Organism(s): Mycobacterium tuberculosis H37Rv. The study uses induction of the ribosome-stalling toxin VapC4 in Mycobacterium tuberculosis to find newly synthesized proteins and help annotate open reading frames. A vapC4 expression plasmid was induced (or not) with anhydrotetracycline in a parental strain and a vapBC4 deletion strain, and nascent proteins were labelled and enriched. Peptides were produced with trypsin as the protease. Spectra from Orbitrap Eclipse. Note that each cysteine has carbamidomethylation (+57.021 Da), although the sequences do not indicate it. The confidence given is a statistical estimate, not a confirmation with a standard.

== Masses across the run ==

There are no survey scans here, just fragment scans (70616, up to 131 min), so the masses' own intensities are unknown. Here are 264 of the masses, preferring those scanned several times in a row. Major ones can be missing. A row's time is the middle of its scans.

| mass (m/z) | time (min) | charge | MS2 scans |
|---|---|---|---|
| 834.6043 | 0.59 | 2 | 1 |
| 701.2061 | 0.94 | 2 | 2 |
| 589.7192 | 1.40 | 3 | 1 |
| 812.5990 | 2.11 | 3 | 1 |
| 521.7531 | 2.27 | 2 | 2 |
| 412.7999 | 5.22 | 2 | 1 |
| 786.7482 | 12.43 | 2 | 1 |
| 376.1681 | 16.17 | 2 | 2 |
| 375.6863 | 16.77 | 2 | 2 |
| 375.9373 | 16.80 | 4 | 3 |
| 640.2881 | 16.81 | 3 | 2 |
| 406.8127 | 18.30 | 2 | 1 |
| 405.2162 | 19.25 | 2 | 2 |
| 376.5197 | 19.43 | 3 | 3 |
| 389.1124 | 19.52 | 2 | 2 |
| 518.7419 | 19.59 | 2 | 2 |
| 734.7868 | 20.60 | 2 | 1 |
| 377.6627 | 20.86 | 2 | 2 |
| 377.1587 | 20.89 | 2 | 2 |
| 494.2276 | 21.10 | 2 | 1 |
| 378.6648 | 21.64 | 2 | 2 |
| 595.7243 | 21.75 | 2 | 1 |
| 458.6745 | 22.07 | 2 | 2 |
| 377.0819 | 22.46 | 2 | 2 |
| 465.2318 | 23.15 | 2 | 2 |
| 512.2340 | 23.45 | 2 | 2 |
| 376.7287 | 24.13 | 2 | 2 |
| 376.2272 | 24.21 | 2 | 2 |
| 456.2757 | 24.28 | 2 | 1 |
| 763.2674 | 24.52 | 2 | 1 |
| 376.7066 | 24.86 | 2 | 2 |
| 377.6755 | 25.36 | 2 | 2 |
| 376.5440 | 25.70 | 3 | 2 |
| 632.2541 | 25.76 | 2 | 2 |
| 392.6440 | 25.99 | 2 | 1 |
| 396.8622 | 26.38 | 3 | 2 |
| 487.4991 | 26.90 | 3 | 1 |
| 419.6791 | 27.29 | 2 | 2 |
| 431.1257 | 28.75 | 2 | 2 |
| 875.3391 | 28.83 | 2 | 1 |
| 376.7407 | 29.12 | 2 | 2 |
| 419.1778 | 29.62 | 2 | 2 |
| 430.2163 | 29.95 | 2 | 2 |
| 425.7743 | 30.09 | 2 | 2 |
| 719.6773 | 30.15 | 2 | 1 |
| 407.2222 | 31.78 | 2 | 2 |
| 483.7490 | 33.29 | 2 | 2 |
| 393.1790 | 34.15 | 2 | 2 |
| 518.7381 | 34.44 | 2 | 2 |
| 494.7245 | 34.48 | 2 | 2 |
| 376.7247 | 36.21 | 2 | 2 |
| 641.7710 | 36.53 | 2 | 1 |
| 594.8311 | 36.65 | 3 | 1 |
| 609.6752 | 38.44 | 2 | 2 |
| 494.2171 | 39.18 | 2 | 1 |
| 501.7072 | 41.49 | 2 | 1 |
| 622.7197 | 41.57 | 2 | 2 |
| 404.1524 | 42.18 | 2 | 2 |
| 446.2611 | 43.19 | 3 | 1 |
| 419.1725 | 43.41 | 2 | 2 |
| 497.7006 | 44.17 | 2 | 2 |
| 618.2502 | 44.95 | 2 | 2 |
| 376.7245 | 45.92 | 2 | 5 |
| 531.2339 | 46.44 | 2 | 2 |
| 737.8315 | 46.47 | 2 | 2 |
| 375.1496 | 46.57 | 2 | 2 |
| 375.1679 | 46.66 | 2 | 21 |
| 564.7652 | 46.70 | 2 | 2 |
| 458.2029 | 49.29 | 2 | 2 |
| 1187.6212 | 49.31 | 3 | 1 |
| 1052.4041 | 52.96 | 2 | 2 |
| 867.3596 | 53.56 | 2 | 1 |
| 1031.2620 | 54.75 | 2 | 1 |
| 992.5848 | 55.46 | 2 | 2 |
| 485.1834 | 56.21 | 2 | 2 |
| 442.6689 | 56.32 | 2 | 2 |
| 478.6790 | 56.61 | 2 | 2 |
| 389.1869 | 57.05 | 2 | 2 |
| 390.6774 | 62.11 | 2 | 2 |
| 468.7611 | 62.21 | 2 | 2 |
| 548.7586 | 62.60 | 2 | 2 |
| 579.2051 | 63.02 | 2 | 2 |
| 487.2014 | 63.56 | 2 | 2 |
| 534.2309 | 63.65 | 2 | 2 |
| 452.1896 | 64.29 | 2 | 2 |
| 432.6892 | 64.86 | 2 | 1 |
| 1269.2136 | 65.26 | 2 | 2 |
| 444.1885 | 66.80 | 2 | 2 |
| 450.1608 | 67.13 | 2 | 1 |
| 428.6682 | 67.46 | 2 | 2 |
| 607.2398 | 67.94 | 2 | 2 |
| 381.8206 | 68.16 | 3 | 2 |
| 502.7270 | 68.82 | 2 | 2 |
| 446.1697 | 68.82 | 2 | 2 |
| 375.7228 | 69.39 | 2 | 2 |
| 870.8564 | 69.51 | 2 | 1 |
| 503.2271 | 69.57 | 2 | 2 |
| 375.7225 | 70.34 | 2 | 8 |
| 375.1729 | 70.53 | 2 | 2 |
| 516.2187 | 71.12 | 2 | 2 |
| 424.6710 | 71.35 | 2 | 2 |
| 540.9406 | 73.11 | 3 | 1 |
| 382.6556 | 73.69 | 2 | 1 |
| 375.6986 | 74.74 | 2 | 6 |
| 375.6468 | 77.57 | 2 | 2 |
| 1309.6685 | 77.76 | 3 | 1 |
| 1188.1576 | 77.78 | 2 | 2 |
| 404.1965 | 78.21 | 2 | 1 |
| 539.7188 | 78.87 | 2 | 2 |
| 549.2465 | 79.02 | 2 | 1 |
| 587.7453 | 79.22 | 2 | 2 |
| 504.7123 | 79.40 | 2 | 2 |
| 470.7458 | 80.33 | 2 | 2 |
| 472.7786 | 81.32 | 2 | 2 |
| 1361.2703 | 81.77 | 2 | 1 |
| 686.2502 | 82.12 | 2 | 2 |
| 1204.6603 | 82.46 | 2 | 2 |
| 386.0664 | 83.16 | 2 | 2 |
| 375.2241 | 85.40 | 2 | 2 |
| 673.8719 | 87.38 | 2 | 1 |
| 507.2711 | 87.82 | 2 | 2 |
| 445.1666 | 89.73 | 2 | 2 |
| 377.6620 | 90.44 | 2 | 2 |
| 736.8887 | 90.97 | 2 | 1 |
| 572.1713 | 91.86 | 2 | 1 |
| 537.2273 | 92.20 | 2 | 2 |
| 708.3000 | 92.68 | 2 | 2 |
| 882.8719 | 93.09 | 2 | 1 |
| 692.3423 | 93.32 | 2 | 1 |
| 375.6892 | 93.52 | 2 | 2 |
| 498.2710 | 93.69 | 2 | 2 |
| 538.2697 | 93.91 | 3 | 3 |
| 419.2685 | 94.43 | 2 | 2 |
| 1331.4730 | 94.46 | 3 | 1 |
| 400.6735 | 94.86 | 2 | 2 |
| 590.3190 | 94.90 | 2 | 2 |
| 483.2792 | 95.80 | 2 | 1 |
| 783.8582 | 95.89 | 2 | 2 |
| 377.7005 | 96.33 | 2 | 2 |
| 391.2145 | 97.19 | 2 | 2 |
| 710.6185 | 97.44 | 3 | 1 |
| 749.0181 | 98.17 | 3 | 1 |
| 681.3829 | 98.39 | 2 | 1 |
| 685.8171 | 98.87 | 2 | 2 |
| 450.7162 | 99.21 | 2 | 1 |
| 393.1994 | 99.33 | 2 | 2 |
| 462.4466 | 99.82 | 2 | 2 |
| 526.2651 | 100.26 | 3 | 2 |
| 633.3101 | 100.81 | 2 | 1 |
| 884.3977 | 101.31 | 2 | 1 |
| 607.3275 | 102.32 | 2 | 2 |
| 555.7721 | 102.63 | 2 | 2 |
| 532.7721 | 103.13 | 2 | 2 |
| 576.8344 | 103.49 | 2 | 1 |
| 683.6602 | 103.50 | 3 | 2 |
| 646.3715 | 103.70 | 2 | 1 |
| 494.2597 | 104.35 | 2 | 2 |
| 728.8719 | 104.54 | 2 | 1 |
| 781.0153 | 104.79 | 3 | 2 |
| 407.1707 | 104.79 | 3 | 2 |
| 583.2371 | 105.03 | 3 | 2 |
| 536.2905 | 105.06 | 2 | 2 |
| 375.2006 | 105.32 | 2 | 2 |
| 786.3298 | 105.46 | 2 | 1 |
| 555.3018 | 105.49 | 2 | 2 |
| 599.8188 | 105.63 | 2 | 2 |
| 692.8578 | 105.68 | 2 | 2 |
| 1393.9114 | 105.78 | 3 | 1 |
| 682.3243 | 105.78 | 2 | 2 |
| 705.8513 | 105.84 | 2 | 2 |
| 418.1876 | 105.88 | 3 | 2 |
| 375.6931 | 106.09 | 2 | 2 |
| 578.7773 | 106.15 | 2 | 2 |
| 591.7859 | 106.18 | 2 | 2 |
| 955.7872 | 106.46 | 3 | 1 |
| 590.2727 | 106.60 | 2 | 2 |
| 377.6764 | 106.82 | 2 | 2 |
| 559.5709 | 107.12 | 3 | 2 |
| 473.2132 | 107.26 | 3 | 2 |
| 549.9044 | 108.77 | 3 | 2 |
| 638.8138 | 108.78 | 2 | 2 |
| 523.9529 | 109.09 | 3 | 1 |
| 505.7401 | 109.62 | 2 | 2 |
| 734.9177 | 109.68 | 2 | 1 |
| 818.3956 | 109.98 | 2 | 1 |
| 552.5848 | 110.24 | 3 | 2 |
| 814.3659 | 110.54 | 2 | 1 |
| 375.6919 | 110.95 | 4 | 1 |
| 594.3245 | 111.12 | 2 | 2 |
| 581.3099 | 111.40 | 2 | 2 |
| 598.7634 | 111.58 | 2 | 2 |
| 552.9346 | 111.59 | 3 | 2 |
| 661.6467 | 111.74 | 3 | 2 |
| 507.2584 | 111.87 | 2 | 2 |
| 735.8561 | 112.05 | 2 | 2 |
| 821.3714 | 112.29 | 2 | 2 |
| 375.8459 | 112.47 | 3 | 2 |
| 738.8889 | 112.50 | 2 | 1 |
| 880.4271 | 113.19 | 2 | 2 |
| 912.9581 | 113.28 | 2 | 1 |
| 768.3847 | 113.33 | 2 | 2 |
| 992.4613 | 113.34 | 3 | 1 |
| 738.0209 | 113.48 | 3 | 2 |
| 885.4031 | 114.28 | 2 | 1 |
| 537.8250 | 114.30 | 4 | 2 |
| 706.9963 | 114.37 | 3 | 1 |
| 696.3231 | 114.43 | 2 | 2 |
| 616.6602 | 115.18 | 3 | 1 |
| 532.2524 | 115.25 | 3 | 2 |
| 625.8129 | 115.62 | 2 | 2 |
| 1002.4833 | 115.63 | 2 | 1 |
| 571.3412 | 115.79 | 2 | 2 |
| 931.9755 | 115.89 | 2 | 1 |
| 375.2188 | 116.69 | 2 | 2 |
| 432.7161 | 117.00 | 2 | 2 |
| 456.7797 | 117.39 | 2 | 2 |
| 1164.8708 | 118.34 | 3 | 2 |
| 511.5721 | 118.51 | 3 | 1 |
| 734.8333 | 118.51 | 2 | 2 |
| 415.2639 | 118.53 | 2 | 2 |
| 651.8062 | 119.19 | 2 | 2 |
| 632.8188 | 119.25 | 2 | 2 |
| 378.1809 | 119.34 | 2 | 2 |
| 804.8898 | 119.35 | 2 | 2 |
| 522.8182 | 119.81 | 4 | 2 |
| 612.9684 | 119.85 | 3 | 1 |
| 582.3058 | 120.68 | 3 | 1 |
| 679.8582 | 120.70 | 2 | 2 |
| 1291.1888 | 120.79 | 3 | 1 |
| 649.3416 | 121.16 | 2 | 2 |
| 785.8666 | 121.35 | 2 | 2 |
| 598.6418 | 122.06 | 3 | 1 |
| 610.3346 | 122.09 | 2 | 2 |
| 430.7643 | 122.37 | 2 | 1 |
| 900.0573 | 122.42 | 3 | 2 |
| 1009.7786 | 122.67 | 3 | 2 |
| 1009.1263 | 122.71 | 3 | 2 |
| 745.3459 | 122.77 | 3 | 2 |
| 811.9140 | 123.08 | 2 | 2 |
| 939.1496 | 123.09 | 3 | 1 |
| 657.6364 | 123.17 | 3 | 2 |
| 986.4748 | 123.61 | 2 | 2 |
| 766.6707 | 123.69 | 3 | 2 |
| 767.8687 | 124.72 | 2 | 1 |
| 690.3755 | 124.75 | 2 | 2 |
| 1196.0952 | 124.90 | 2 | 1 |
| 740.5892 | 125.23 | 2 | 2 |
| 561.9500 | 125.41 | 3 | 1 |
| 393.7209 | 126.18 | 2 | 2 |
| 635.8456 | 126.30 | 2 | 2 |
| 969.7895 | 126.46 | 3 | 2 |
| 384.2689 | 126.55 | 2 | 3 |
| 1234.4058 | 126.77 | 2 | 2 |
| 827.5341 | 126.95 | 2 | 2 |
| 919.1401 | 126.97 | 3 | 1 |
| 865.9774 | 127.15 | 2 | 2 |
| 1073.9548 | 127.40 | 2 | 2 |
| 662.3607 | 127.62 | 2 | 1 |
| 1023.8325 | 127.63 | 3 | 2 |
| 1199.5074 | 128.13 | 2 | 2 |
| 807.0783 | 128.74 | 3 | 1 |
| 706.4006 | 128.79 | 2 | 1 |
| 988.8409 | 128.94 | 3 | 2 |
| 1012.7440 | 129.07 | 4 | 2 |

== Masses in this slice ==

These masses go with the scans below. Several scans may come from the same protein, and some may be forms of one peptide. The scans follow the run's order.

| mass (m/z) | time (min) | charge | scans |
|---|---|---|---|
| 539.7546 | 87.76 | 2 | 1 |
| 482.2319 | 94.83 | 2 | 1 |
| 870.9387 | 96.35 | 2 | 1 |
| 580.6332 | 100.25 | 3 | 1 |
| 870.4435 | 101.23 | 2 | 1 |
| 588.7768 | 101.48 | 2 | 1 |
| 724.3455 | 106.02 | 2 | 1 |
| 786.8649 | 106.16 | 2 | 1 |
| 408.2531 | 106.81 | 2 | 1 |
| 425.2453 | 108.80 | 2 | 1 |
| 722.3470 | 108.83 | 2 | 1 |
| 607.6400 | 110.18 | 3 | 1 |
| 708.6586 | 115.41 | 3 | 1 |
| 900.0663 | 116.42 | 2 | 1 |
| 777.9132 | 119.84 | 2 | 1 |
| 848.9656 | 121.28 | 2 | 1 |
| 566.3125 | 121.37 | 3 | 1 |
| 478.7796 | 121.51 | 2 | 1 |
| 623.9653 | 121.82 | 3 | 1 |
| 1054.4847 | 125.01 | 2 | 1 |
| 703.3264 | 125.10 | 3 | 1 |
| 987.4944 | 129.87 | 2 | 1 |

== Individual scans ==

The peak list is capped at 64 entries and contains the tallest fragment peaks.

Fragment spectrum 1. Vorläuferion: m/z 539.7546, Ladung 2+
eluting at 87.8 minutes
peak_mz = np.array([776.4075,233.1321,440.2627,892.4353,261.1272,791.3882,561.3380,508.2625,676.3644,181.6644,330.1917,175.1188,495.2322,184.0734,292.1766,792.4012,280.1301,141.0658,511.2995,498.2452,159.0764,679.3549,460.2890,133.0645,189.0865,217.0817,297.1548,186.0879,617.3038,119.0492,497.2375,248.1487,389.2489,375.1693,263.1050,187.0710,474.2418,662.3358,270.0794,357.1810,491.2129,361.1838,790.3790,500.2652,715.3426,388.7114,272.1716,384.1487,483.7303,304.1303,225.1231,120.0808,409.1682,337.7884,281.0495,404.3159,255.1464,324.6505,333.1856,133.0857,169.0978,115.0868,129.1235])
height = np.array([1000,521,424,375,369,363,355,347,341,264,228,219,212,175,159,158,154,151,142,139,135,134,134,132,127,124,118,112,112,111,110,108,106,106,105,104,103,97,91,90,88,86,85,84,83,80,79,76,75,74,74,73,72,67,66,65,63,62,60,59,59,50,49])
Annotation:
y1 175.12
y3 389.25
y4 460.29
y5 561.34
y6 676.36
y7 791.39
y8 892.44
b2 187.07
y9-H2O²⁺ 495.23
a2 159.08
Candidates:
1) ADTDDTATLR - 99%
Protein: Citrate synthase 1 (gltA2, P9WPD5)

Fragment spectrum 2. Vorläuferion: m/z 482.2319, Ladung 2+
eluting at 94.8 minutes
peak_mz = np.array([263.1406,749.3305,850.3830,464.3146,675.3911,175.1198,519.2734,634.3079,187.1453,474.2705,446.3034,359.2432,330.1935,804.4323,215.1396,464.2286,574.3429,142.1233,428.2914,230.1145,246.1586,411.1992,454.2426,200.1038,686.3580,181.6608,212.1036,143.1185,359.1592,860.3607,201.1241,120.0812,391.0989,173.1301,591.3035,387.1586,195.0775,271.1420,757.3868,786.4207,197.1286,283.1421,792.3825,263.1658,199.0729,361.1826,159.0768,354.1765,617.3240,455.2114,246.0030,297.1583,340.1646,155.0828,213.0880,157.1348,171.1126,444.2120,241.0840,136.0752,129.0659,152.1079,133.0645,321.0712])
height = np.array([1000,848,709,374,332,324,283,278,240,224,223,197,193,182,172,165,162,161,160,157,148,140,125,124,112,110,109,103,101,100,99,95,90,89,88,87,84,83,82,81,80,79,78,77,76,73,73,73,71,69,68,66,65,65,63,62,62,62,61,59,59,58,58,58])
Annotation:
y1 175.12
y2 246.16
y3 359.24
y4 519.27
y5 634.31
y6 749.33
y7 850.38
b2 215.14
b2-H2O 197.13
a2 187.15
Candidates:
1) LTDDCIAR - 99%
Protein: Uncharacterized protein Rv2001 (Rv2001, P9WLN5)

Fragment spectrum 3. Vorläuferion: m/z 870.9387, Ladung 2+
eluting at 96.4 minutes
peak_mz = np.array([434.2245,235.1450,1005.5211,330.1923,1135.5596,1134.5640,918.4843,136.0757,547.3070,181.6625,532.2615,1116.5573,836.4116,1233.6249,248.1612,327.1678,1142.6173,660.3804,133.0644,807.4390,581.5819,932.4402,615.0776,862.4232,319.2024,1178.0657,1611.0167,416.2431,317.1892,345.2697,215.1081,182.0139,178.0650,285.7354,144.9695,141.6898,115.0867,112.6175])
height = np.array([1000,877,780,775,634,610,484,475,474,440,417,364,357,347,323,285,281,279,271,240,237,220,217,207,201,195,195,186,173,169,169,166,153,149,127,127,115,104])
Annotation:
y2 248.16
y3 319.20
y4 434.22
y5 547.31
y9 918.48
y10 1005.52
y11 1134.56
y12 1233.62
y11-H2O 1116.56
a2 235.15
parent-NH3²⁺ 862.42
imm. Y 136.08
y11 iso1 1135.56
Candidates:
1) VYSGTVESGSQVIN[Deamidated]ATK - 98%
Protein: Elongation factor G (fusA, P9WNM7)

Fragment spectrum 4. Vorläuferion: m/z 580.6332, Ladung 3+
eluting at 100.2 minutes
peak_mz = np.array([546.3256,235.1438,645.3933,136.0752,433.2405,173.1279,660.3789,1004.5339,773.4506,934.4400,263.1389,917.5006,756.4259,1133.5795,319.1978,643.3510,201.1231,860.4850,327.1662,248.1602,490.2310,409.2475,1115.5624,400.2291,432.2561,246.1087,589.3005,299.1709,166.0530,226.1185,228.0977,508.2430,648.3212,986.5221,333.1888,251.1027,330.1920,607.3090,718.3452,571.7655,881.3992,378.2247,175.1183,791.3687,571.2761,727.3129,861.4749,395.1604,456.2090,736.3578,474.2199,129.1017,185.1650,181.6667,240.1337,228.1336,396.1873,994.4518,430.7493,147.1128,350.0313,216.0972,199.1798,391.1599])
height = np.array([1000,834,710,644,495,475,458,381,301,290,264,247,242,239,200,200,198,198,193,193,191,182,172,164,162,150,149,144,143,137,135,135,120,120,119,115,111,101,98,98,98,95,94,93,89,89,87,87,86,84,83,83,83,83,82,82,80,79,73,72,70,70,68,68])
Against scan 3, this peptide measures about 0.99 Da lighter. Shared peaks include scan 3's y2 and y3. Shifted by that mass: scan 3's y4 to 433.24, y5 to 546.33, y9 to 917.50, y10 to 1004.53, y11 to 1133.58.
Annotation:
y1 147.11
y2 248.16
y3 319.20
y4 433.24
y5 546.33
y6 645.39
y7 773.45
y8 860.49
y8²⁺ 430.75
y9 917.50
y10 1004.53
y11 1133.58
b2 263.14
b5 508.24
b6 607.31
b7 736.36
y1-H2O 129.10
y7-NH3 756.43
y7-H2O²⁺ 378.22
y10-H2O 986.52
y11-H2O 1115.56
b5-H2O 490.23
b6-H2O 589.30
b7-H2O 718.35
a2 235.14
int(TV-CO) 173.13
int(TV) 201.12
int(SQ) 216.10
int(SGT-H2O) 228.10
int(QV) 228.13
int(SGT) 246.11
int(YS) 251.10
int(INA) 299.17
imm. Y 136.08
Candidates:
1) VYSGTVESGSQVINATK - 99%
Protein: Elongation factor G (fusA, P9WNM7)

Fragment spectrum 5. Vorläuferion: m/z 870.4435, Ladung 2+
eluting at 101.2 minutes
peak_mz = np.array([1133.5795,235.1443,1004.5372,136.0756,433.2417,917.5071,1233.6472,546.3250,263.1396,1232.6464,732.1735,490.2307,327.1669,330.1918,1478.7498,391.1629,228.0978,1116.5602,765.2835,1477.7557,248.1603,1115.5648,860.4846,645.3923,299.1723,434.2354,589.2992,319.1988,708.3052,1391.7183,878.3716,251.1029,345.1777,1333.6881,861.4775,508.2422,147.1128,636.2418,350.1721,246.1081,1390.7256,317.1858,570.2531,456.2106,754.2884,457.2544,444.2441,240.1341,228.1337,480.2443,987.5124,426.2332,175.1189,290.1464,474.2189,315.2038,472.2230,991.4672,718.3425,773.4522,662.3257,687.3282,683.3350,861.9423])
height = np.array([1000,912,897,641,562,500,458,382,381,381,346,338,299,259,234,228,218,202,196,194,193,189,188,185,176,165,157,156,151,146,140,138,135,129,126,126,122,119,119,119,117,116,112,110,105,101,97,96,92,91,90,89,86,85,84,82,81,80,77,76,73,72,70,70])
The same neutral mass as scan 4, at another charge. Recurring here: scan 4's y4, y5, y6, y7, y8, y9, y10 and y11.
Annotation:
y1 147.11
y2 248.16
y3 319.20
y4 433.24
y5 546.33
y6 645.39
y7 773.45
y8 860.48
y9 917.51
y10 1004.54
y11 1133.58
y12 1232.65
y13 1333.69
y14 1390.73
y15 1477.76
b2 263.14
b3 350.17
b5 508.24
y10-NH3 987.51
y11-H2O 1115.56
y11-NH3 1116.56
b5-H2O 490.23
b6-H2O 589.30
b7-H2O 718.34
a2 235.14
a5 480.24
int(SGT-H2O) 228.10
int(QV) 228.13
int(SGT) 246.11
int(YS) 251.10
int(INA) 299.17
int(SGTV) 345.18
imm. Y 136.08
y12 iso1 1233.65
y14 iso1 1391.72
y15 iso1 1478.75
Candidates:
1) VYSGTVESGSQVINATK - 99%
Protein: Elongation factor G (fusA, P9WNM7)

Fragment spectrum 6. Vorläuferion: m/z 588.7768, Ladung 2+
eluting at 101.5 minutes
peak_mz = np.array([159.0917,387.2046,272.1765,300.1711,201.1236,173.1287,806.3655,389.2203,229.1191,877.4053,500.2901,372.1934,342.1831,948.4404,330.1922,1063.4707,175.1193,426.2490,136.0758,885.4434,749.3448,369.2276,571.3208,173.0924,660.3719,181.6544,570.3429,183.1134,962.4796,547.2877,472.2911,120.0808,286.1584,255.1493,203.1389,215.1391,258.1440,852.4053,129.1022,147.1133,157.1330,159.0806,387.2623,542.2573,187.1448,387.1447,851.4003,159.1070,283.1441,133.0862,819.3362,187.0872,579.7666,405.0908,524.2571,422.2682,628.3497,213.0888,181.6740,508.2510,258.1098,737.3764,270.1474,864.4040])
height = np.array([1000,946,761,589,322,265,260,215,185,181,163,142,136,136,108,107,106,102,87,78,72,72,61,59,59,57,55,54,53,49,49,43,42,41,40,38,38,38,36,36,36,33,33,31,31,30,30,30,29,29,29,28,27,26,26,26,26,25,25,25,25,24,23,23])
Annotation:
y1 175.12
y2 272.18
y3 369.23
y4 426.25
y6 749.34
y7 806.37
y8 877.41
y9 948.44
y10 1063.47
b2 229.12
y2-NH3 255.15
a2 201.12
int(DAA) 258.11
imm. Y 136.08
Candidates:
1) LDAAGCYGPPR - 99%
Protein: UDP-N-acetylmuramoylalanine--D-glutamate ligase (murD, P9WJL5)

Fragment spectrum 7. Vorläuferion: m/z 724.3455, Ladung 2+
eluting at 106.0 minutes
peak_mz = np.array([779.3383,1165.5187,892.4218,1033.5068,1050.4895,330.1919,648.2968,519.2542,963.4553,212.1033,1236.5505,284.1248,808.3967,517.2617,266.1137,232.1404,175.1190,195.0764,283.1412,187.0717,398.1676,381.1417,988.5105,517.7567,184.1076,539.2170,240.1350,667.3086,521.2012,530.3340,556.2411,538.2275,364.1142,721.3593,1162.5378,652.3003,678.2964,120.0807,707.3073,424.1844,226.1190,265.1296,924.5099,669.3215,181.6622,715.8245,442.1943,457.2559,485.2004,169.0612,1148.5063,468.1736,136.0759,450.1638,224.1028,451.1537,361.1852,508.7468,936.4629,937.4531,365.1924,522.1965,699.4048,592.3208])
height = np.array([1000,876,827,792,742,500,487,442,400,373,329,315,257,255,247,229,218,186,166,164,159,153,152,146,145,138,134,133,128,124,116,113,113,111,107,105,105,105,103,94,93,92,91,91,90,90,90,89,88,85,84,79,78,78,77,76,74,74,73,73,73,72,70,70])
Annotation:
y1 175.12
y2 365.19
y4 592.32
y5 721.36
y6 808.40
y7 936.46
y8 1033.51
y8²⁺ 517.26
y9 1162.54
b2 187.07
y8-NH3²⁺ 508.75
b2-H2O 169.06
parent-NH3²⁺ 715.82
Candidates:
1) EGVEPQSEQVW[Trp->Kynurenin]R - 90%
Protein: Elongation factor G (fusA, P9WNM7)

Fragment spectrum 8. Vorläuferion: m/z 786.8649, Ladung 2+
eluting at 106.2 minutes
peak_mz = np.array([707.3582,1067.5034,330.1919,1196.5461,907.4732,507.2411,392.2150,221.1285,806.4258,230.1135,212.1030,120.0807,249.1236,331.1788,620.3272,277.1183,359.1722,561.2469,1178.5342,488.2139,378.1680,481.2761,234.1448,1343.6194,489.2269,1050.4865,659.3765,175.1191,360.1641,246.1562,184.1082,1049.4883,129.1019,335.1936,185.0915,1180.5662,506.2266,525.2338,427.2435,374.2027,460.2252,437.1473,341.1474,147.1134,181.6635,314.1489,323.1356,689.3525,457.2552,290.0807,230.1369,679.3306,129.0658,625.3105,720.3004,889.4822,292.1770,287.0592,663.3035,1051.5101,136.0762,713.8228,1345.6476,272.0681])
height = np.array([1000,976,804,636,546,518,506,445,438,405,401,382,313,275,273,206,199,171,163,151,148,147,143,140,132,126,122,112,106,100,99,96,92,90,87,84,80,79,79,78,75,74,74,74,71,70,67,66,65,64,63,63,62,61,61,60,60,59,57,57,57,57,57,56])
Annotation:
y1 147.11
y2 234.14
y3 335.19
y4 392.22
y5 507.24
y6 620.33
y7 707.36
y8 806.43
y9 907.47
y10 1067.50
y11 1196.55
y12 1343.62
b2 129.07
b3 230.11
b5 506.23
y1-H2O 129.10
y4-H2O 374.20
y5-H2O 489.23
y7-H2O 689.35
y10-H2O 1049.49
y10-NH3 1050.49
y11-H2O 1178.53
y12-H2O²⁺ 663.30
y13-H2O²⁺ 713.82
b3-H2O 212.10
b4-H2O 359.17
b5-H2O 488.21
int(TF-CO) 221.13
int(TF) 249.12
int(EC-H2O) 272.07
int(FE) 277.12
int(EC) 290.08
int(TFE) 378.17
int(FEC) 437.15
imm. F 120.08
Candidates:
1) GATFECTVSIDGTSK - 99%
Protein: Uncharacterized protein Rv2091c (Rv2091c, P9WLJ5)

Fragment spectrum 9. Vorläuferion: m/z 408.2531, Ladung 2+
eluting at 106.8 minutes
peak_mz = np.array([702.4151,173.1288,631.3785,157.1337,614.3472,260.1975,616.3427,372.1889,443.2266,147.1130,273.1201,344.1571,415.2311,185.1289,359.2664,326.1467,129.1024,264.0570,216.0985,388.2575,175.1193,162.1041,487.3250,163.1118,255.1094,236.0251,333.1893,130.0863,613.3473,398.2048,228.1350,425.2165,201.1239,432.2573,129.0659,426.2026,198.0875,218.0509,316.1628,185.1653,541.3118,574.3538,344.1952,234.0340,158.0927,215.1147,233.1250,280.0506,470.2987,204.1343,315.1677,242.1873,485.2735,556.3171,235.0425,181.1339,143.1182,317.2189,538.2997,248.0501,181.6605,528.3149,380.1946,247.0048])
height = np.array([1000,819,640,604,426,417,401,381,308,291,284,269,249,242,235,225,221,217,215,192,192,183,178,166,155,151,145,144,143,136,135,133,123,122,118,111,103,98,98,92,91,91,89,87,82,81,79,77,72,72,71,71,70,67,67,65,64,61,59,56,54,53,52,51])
Annotation:
y1 147.11
y2 260.20
y3 359.27
y4 487.33
y5 574.35
y6 631.38
y7 702.42
b2 185.13
y1-H2O 129.10
y1-NH3 130.09
y2-H2O 242.19
y4-NH3 470.30
y6-NH3 614.35
b6-H2O 538.30
a2 157.13
int(AGS-H2O) 198.09
int(AGS) 216.10
int(GSQ-H2O) 255.11
int(GSQ) 273.12
int(SQV) 315.17
int(AGSQ) 344.16
int(GSQV) 372.19
Candidates:
1) IAGSQVLK - 99%
Protein: Elongation factor G (fusA, P9WNM7)

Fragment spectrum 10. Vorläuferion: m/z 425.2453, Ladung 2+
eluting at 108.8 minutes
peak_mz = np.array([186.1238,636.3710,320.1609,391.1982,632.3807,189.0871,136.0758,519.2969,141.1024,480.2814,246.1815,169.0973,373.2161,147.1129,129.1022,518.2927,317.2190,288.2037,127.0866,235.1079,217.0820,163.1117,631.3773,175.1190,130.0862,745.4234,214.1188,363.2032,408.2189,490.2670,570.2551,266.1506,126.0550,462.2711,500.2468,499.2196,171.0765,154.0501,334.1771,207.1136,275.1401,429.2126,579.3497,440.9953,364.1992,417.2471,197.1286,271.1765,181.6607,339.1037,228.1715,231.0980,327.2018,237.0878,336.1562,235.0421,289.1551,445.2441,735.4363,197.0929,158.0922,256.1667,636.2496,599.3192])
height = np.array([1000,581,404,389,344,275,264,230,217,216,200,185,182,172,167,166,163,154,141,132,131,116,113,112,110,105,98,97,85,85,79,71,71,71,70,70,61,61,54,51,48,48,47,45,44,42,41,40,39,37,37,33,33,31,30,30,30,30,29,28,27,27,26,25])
Annotation:
y1 147.11
y2 246.18
y3 317.22
y4 480.28
y5 579.35
y6 636.37
y7 735.44
b2 214.12
y1-H2O 129.10
y1-NH3 130.09
y2-H2O 228.17
y4-H2O 462.27
b2-NH3 197.09
a2 186.12
int(VGV) 256.17
int(GVY) 320.16
int(VYA) 334.18
int(GVYA) 391.20
imm. Y 136.08
Candidates:
1) NVGVYAVK - 99%
Protein: Probable carboxylesterase Culp2 (cut2, P9WP41)

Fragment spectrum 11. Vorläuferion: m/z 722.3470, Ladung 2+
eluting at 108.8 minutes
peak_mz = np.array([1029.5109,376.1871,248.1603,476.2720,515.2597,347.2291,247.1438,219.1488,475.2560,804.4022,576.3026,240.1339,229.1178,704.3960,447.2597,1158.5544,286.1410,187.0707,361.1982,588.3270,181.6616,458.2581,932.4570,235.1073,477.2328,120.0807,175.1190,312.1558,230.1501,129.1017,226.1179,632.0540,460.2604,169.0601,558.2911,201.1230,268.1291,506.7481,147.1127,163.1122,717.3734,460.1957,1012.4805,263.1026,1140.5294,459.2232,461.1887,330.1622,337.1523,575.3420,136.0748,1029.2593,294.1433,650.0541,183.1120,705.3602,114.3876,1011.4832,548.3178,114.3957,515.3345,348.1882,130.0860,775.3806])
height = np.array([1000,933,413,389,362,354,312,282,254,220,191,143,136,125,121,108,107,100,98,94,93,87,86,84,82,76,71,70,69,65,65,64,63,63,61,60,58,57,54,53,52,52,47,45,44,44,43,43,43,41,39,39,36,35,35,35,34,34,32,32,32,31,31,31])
Compared with scan 7, this peptide measures about 4.00 Da lighter. Recurring here: that scan's b2 and y1. Moved by the same mass: scan 7's y2 to 361.20, y4 to 588.33, y5 to 717.37, y6 to 804.40, y7 to 932.46.
Annotation:
y1 175.12
y2 361.20
y3 460.26
y4 588.33
y5 717.37
y6 804.40
y7 932.46
y8 1029.51
y8²⁺ 515.26
y9 1158.55
b2 187.07
b3 286.14
y8-NH3 1012.48
y8-NH3²⁺ 506.75
y9-H2O 1140.53
b2-H2O 169.06
b3-H2O 268.13
Candidates:
1) EGVEPQSEQVWR - 99%
Protein: Elongation factor G (fusA, P9WNM7)

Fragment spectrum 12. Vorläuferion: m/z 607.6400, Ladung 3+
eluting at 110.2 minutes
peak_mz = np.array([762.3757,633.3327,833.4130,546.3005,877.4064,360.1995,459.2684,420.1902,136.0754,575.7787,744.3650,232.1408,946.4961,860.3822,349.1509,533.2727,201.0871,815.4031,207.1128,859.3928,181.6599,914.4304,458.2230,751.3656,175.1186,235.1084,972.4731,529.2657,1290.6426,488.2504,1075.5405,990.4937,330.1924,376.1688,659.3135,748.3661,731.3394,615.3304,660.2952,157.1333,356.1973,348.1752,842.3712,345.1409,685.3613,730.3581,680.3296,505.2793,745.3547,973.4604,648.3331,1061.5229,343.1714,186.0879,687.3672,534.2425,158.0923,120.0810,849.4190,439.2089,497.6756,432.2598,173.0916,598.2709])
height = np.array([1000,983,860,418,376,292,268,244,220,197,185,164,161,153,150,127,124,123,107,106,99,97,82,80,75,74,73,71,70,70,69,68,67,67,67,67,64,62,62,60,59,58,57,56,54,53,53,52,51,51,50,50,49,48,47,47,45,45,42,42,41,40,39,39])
Annotation:
y1 175.12
y2 232.14
y4 432.26
y6 648.33
y10 946.50
y1-NH3 158.09
Candidates:
1) ITNDTEVTGAAVESLSGR picked at isotope +1 - 75%
Protein: Probable conserved Mce associated membrane protein (Rv0178, O07422), if the peptide is right

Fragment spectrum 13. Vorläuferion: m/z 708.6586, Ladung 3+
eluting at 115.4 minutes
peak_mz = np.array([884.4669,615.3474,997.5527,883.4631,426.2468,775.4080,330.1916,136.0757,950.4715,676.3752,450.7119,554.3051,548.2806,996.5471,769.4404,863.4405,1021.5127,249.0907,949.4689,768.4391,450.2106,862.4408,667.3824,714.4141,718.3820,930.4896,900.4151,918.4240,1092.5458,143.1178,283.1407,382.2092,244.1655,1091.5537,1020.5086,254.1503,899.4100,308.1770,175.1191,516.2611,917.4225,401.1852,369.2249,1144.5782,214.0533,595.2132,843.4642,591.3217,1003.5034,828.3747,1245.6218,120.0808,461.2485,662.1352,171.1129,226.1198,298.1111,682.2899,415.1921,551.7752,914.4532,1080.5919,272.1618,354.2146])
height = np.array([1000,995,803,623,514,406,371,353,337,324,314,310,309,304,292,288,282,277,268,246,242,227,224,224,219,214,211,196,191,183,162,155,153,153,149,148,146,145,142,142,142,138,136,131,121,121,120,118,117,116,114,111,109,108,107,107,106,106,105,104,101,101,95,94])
Annotation:
y6 615.35
y6²⁺ 308.18
y7 714.41
y8 843.46
y9 930.49
b6 682.29
imm. F 120.08
imm. Y 136.08
Candidates:
1) ANYSM[Oxidation]VFDSYSEVPANVSK - 90%
Protein: Elongation factor G (fusA, P9WNM7)
Probable co-eluting peptide: QSSEELATALAASSGGISTNAR, charge 3, m/z 707.68; its peaks: y1 175.12, y4 461.25, y5 548.28, y7 718.38, y8 775.41, y9 862.44, b9 917.42, y10 949.47, y11 1020.51

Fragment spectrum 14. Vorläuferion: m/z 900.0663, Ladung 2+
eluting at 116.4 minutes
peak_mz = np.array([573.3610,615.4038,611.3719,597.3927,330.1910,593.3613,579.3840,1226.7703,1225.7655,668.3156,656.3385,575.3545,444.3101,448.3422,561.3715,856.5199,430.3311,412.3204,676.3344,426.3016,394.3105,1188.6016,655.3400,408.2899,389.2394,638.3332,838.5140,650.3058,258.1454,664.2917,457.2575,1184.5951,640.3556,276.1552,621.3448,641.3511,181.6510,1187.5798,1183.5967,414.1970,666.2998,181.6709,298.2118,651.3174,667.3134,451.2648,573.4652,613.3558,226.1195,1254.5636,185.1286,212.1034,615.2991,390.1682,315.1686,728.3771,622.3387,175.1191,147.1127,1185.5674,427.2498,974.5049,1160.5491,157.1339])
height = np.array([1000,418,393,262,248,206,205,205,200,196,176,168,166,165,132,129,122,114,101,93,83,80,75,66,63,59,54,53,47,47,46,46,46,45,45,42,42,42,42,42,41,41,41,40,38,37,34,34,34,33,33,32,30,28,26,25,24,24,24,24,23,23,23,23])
Annotation: none made
Candidates: unknown

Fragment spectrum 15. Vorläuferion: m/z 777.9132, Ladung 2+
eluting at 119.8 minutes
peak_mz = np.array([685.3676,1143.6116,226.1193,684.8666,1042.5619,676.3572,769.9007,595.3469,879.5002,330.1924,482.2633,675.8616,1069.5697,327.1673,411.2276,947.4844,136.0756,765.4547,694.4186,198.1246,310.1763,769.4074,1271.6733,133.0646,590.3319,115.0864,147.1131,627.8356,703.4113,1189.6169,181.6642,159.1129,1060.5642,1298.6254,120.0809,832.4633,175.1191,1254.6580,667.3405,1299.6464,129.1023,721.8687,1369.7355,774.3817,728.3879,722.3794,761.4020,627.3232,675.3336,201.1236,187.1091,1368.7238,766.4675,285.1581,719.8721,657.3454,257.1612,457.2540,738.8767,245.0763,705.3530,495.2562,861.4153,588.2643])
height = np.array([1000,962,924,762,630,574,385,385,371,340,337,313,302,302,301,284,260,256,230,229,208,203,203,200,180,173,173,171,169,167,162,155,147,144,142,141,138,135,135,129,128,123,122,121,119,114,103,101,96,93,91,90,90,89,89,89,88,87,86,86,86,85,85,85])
Annotation:
y1 147.11
y2 310.18
y3 411.23
y4 482.26
y5 595.35
y6 694.42
y7 765.45
y8 879.50
y9 1042.56
y10 1143.61
y11 1271.67
y12 1368.72
y12²⁺ 684.87
y13²⁺ 728.39
b2 187.11
b8 861.42
y1-H2O 129.10
y12-H2O²⁺ 675.86
y12-NH3²⁺ 676.36
y13-NH3²⁺ 719.87
b5-H2O 495.26
a2 159.11
parent-NH3²⁺ 769.41
int(PQ-CO) 198.12
int(PQ) 226.12
int(NAV) 285.16
int(PQT) 327.17
imm. Y 136.08
y12²⁺ iso1 685.37
y12 iso1 1369.74
Candidates:
1) VSPQTYNAVLATYK - 99%
Protein: Succinate dehydrogenase 2 membrane subunit SdhC (sdhC, O53368)

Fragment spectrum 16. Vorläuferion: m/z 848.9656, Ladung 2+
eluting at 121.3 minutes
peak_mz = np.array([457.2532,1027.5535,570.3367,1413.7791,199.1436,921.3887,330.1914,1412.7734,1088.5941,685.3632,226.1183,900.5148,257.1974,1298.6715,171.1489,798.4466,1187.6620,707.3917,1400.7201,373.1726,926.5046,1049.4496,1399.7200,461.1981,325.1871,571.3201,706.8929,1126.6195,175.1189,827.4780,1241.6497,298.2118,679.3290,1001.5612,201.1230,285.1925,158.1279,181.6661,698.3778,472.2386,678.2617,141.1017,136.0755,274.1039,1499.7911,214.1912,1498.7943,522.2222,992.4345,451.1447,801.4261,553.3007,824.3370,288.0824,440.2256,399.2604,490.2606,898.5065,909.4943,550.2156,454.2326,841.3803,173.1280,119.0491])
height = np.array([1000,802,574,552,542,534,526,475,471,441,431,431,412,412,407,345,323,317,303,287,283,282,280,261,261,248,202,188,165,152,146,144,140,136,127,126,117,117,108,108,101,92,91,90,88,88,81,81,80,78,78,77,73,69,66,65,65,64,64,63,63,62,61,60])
Annotation:
y1 175.12
y5 457.25
y6 570.34
y7 685.36
y8 798.45
y9 926.50
y10 1027.55
y11 1126.62
y12 1241.65
y13 1298.67
y14 1399.72
y15 1498.79
b2 199.14
b3 298.21
b4 399.26
y5-NH3 440.23
b6-H2O 553.30
a2 171.15
int(VT-CO) 173.13
int(VT) 201.12
int(TGD) 274.10
int(LPGG) 325.19
int(VTGD) 373.17
y14 iso1 1400.72
y15 iso1 1499.79
Candidates:
1) VVVTGDVTQIDLPGGAR - 99%
Protein: PhoH-like protein (Rv2368c, P9WIA3)

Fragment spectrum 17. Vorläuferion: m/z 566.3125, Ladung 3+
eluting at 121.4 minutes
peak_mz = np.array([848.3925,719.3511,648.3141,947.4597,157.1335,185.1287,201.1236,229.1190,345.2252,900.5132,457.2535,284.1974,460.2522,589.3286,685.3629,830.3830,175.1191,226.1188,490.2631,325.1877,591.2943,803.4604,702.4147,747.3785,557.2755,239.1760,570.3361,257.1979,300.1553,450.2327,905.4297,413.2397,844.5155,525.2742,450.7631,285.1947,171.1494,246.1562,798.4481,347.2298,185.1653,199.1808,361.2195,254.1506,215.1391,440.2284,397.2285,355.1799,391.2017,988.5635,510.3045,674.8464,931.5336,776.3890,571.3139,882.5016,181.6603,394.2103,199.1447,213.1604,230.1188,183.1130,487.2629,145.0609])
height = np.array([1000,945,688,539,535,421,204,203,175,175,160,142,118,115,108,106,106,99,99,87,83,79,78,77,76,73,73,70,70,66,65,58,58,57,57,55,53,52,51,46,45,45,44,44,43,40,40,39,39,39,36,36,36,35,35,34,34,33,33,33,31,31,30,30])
The same neutral mass as scan 16, in a different charge state and at about the same time. Shared peaks include scan 16's b2, y1, y5, y6, y7 and y8.
Annotation:
y1 175.12
y2 246.16
y5 457.25
y6 570.34
y7 685.36
y8 798.45
b2 199.14
b6 571.31
y5-NH3 440.23
a2 171.15
Candidates:
1) VVVTGDVTQIDLPGGAR - 90%
Protein: PhoH-like protein (Rv2368c, P9WIA3)
Probable co-eluting peptide: ALVEAGMDVAR, charge 2, m/z 566.29; its peaks: b2 185.13, b3 284.20, y3 345.23, b4 413.24, y4 460.25, y5 591.29, y6 648.31, y7 719.35, y8 848.39, y9 947.46

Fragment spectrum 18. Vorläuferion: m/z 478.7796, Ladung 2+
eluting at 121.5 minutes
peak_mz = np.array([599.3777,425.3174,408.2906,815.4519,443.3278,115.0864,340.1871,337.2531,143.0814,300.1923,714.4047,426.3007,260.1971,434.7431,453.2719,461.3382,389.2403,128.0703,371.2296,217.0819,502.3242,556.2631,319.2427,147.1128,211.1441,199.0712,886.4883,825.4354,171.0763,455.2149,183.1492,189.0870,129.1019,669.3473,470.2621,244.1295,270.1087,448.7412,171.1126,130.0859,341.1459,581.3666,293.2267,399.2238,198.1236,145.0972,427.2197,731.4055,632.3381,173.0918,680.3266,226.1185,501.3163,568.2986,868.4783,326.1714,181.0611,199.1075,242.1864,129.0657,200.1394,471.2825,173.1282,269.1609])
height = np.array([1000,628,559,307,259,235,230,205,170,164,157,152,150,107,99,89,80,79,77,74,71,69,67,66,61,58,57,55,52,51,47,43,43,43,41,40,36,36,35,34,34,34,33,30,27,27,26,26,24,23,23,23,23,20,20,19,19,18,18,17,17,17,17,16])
Annotation: none made
Candidates: not identified

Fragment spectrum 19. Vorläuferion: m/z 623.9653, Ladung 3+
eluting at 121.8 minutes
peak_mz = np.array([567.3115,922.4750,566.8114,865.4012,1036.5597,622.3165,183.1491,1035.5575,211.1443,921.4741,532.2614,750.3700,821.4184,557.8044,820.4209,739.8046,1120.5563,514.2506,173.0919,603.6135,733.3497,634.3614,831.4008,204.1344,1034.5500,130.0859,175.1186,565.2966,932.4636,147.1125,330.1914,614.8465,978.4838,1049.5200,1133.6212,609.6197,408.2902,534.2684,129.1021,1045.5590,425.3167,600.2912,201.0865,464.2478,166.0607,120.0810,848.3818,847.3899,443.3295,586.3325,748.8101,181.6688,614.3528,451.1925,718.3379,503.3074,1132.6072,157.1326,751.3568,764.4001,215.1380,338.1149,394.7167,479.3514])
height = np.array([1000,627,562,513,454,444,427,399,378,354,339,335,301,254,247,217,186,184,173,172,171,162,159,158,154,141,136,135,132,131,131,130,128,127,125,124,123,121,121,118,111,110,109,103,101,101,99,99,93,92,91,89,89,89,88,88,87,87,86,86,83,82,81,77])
Annotation:
y1 175.12
y4 464.25
y5 565.30
y6 622.32
y7 750.37
y8 865.40
y9 978.48
y10 1049.52
y11 1120.56
b2 201.09
y7-NH3 733.35
y8-H2O 847.39
y8-NH3 848.38
a2 173.09
imm. F 120.08
Candidates:
1) AESSDFIAAIDQGTTSTR - 99%
Protein: Glycerol kinase (glpK, P9WPK1)

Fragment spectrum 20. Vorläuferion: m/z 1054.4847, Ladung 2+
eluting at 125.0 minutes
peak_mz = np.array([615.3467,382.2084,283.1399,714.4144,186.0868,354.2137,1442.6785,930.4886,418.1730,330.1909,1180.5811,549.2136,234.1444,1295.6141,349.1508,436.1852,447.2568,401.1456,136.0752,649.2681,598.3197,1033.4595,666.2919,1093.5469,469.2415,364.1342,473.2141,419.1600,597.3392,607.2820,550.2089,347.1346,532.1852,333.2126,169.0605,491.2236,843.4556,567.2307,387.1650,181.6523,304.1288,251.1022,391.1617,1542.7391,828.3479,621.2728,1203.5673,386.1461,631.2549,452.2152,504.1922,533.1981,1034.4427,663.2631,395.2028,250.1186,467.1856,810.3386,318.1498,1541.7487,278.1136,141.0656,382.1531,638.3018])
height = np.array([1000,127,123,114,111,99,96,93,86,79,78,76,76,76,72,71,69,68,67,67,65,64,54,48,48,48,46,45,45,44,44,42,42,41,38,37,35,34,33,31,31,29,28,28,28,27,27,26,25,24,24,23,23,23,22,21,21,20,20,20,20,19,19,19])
Against scan 13, the neutral mass is about 16.00 Da lighter. The peaks in common include that scan's y6, y7, y8 and y9. Shifted by that mass: scan 13's b6 to 666.29.
Annotation:
y2 234.14
y3 333.21
y4 447.26
y6 615.35
y7 714.41
y8 843.46
y9 930.49
y10 1093.55
y11 1180.58
y12 1295.61
y13 1442.68
y14 1541.75
b2 186.09
b3 349.15
b4 436.19
b6 666.29
y6-H2O 597.34
y6-NH3 598.32
b2-NH3 169.06
b4-H2O 418.17
b4-NH3 419.16
b5-H2O 549.21
b6-NH3 649.27
int(NY-CO) 250.12
int(YS) 251.10
int(NY) 278.11
int(PAN) 283.14
int(SMV) 318.15
int(VPAN) 382.21
int(PANVS) 469.24
imm. Y 136.08
y14 iso1 1542.74
Candidates:
1) ANYSMVFDSYSEVPANVSK - 99%
Protein: Elongation factor G (fusA, P9WNM7)

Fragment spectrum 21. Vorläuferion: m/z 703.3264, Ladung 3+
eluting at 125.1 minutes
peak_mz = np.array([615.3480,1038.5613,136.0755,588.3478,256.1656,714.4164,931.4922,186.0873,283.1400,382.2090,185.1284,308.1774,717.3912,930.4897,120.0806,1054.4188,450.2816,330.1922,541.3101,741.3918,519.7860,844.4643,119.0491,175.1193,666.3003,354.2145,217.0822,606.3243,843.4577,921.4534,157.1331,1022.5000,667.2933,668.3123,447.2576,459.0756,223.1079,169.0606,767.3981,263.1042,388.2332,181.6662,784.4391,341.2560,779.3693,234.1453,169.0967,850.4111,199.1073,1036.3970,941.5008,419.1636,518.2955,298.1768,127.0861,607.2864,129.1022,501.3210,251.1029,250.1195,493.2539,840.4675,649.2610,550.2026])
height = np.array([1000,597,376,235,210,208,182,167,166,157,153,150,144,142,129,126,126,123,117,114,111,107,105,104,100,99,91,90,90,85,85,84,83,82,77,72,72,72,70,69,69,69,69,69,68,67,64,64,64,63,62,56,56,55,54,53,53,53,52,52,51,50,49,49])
The same neutral mass as scan 20, at another charge and at about the same time. Recurring here: scan 20's b2, y2, y4, y6, y7, y8 and y9.
Annotation:
y2 234.15
y4 447.26
y5 518.30
y6 615.35
y6²⁺ 308.18
y7 714.42
y8 843.46
y9 930.49
b2 186.09
y1-H2O 129.10
b2-NH3 169.06
b5-NH3 550.20
b6-NH3 649.26
int(PAN) 283.14
int(VPAN) 382.21
imm. F 120.08
imm. Y 136.08
Candidates:
1) ANYSMVFDSYSEVPANVSK - 99%
Protein: Elongation factor G (fusA, P9WNM7)

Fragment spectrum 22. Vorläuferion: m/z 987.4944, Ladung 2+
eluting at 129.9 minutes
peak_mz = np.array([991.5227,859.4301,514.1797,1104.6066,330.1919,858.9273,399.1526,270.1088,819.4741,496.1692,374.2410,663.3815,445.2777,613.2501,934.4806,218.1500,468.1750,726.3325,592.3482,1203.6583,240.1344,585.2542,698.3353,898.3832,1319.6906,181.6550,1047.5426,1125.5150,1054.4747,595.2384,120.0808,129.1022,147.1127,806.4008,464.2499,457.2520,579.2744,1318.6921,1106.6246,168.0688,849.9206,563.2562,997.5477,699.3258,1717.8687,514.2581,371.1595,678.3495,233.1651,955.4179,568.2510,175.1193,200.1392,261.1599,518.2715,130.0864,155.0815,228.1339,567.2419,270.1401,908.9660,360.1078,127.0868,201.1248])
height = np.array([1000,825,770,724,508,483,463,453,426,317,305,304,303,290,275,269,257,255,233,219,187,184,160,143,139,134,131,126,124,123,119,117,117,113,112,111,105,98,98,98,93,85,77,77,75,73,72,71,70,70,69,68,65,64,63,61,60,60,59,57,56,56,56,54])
Annotation:
y1 147.11
y2 218.15
y4 374.24
y5 445.28
y6 592.35
y7 663.38
y9 819.47
y11 991.52
y12 1104.61
y14 1318.69
y18²⁺ 858.93
y1-H2O 129.10
y1-NH3 130.09
y2-H2O 200.14
y2-NH3 201.12
y18-H2O²⁺ 849.92
b3-H2O 240.13
int(PG-CO) 127.09
int(PG) 155.08
int(GVA) 228.13
int(PGD) 270.11
int(PGDE) 399.15
int(PGDED) 514.18
int(PGDEDV) 613.25
imm. F 120.08
y18²⁺ iso1 859.43
y14 iso1 1319.69
Candidates:
1) GTVPGDEDVLGDGVAFAGVAK - 99%
Protein: Possible nitrogen fixation related protein (Rv1465, O53156)

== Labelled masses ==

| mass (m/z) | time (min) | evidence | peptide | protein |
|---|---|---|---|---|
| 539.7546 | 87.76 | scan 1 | ADTDDTATLR | gltA2 |
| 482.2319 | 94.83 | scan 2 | LTDDCIAR | Rv2001 |
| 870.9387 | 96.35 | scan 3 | VYSGTVESGSQVIN[Deamidated]ATK | fusA |
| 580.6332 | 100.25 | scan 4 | VYSGTVESGSQVINATK | fusA |
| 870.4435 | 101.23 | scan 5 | VYSGTVESGSQVINATK | fusA |
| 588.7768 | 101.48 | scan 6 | LDAAGCYGPPR | murD |
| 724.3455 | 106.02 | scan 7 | EGVEPQSEQVW[Trp->Kynurenin]R | fusA |
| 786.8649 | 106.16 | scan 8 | GATFECTVSIDGTSK | Rv2091c |
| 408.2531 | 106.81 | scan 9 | IAGSQVLK | fusA |
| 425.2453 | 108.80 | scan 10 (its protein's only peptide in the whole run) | NVGVYAVK | cut2 (rests on one peptide) |
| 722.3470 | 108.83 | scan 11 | EGVEPQSEQVWR | fusA |
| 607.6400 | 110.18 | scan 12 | ITNDTEVTGAAVESLSGR picked at isotope +1 (uncertain) | Probable conserved Mce associated membrane protein (O07422), if the peptide is right |
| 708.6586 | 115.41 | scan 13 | ANYSM[Oxidation]VFDSYSEVPANVSK | fusA |
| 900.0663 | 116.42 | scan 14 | unknown | - |
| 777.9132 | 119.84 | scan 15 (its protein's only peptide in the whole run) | VSPQTYNAVLATYK | sdhC (rests on one peptide) |
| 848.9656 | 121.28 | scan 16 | VVVTGDVTQIDLPGGAR | Rv2368c |
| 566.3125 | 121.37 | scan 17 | VVVTGDVTQIDLPGGAR | Rv2368c |
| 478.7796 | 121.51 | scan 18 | unknown | - |
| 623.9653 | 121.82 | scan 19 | AESSDFIAAIDQGTTSTR | glpK |
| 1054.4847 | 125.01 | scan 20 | ANYSMVFDSYSEVPANVSK | fusA |
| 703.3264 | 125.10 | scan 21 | ANYSMVFDSYSEVPANVSK | fusA |
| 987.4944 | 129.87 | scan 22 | GTVPGDEDVLGDGVAFAGVAK | Possible nitrogen fixation related protein (O53156) |

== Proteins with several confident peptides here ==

- Scans 3, 4, 5, 7, 9, 11, 13, 20 and 21: 4 peptides of Elongation factor G (fusA, P9WNM7). These scans cover residues 113-124, 335-351, 591-598 and 674-692 of its 701 residues.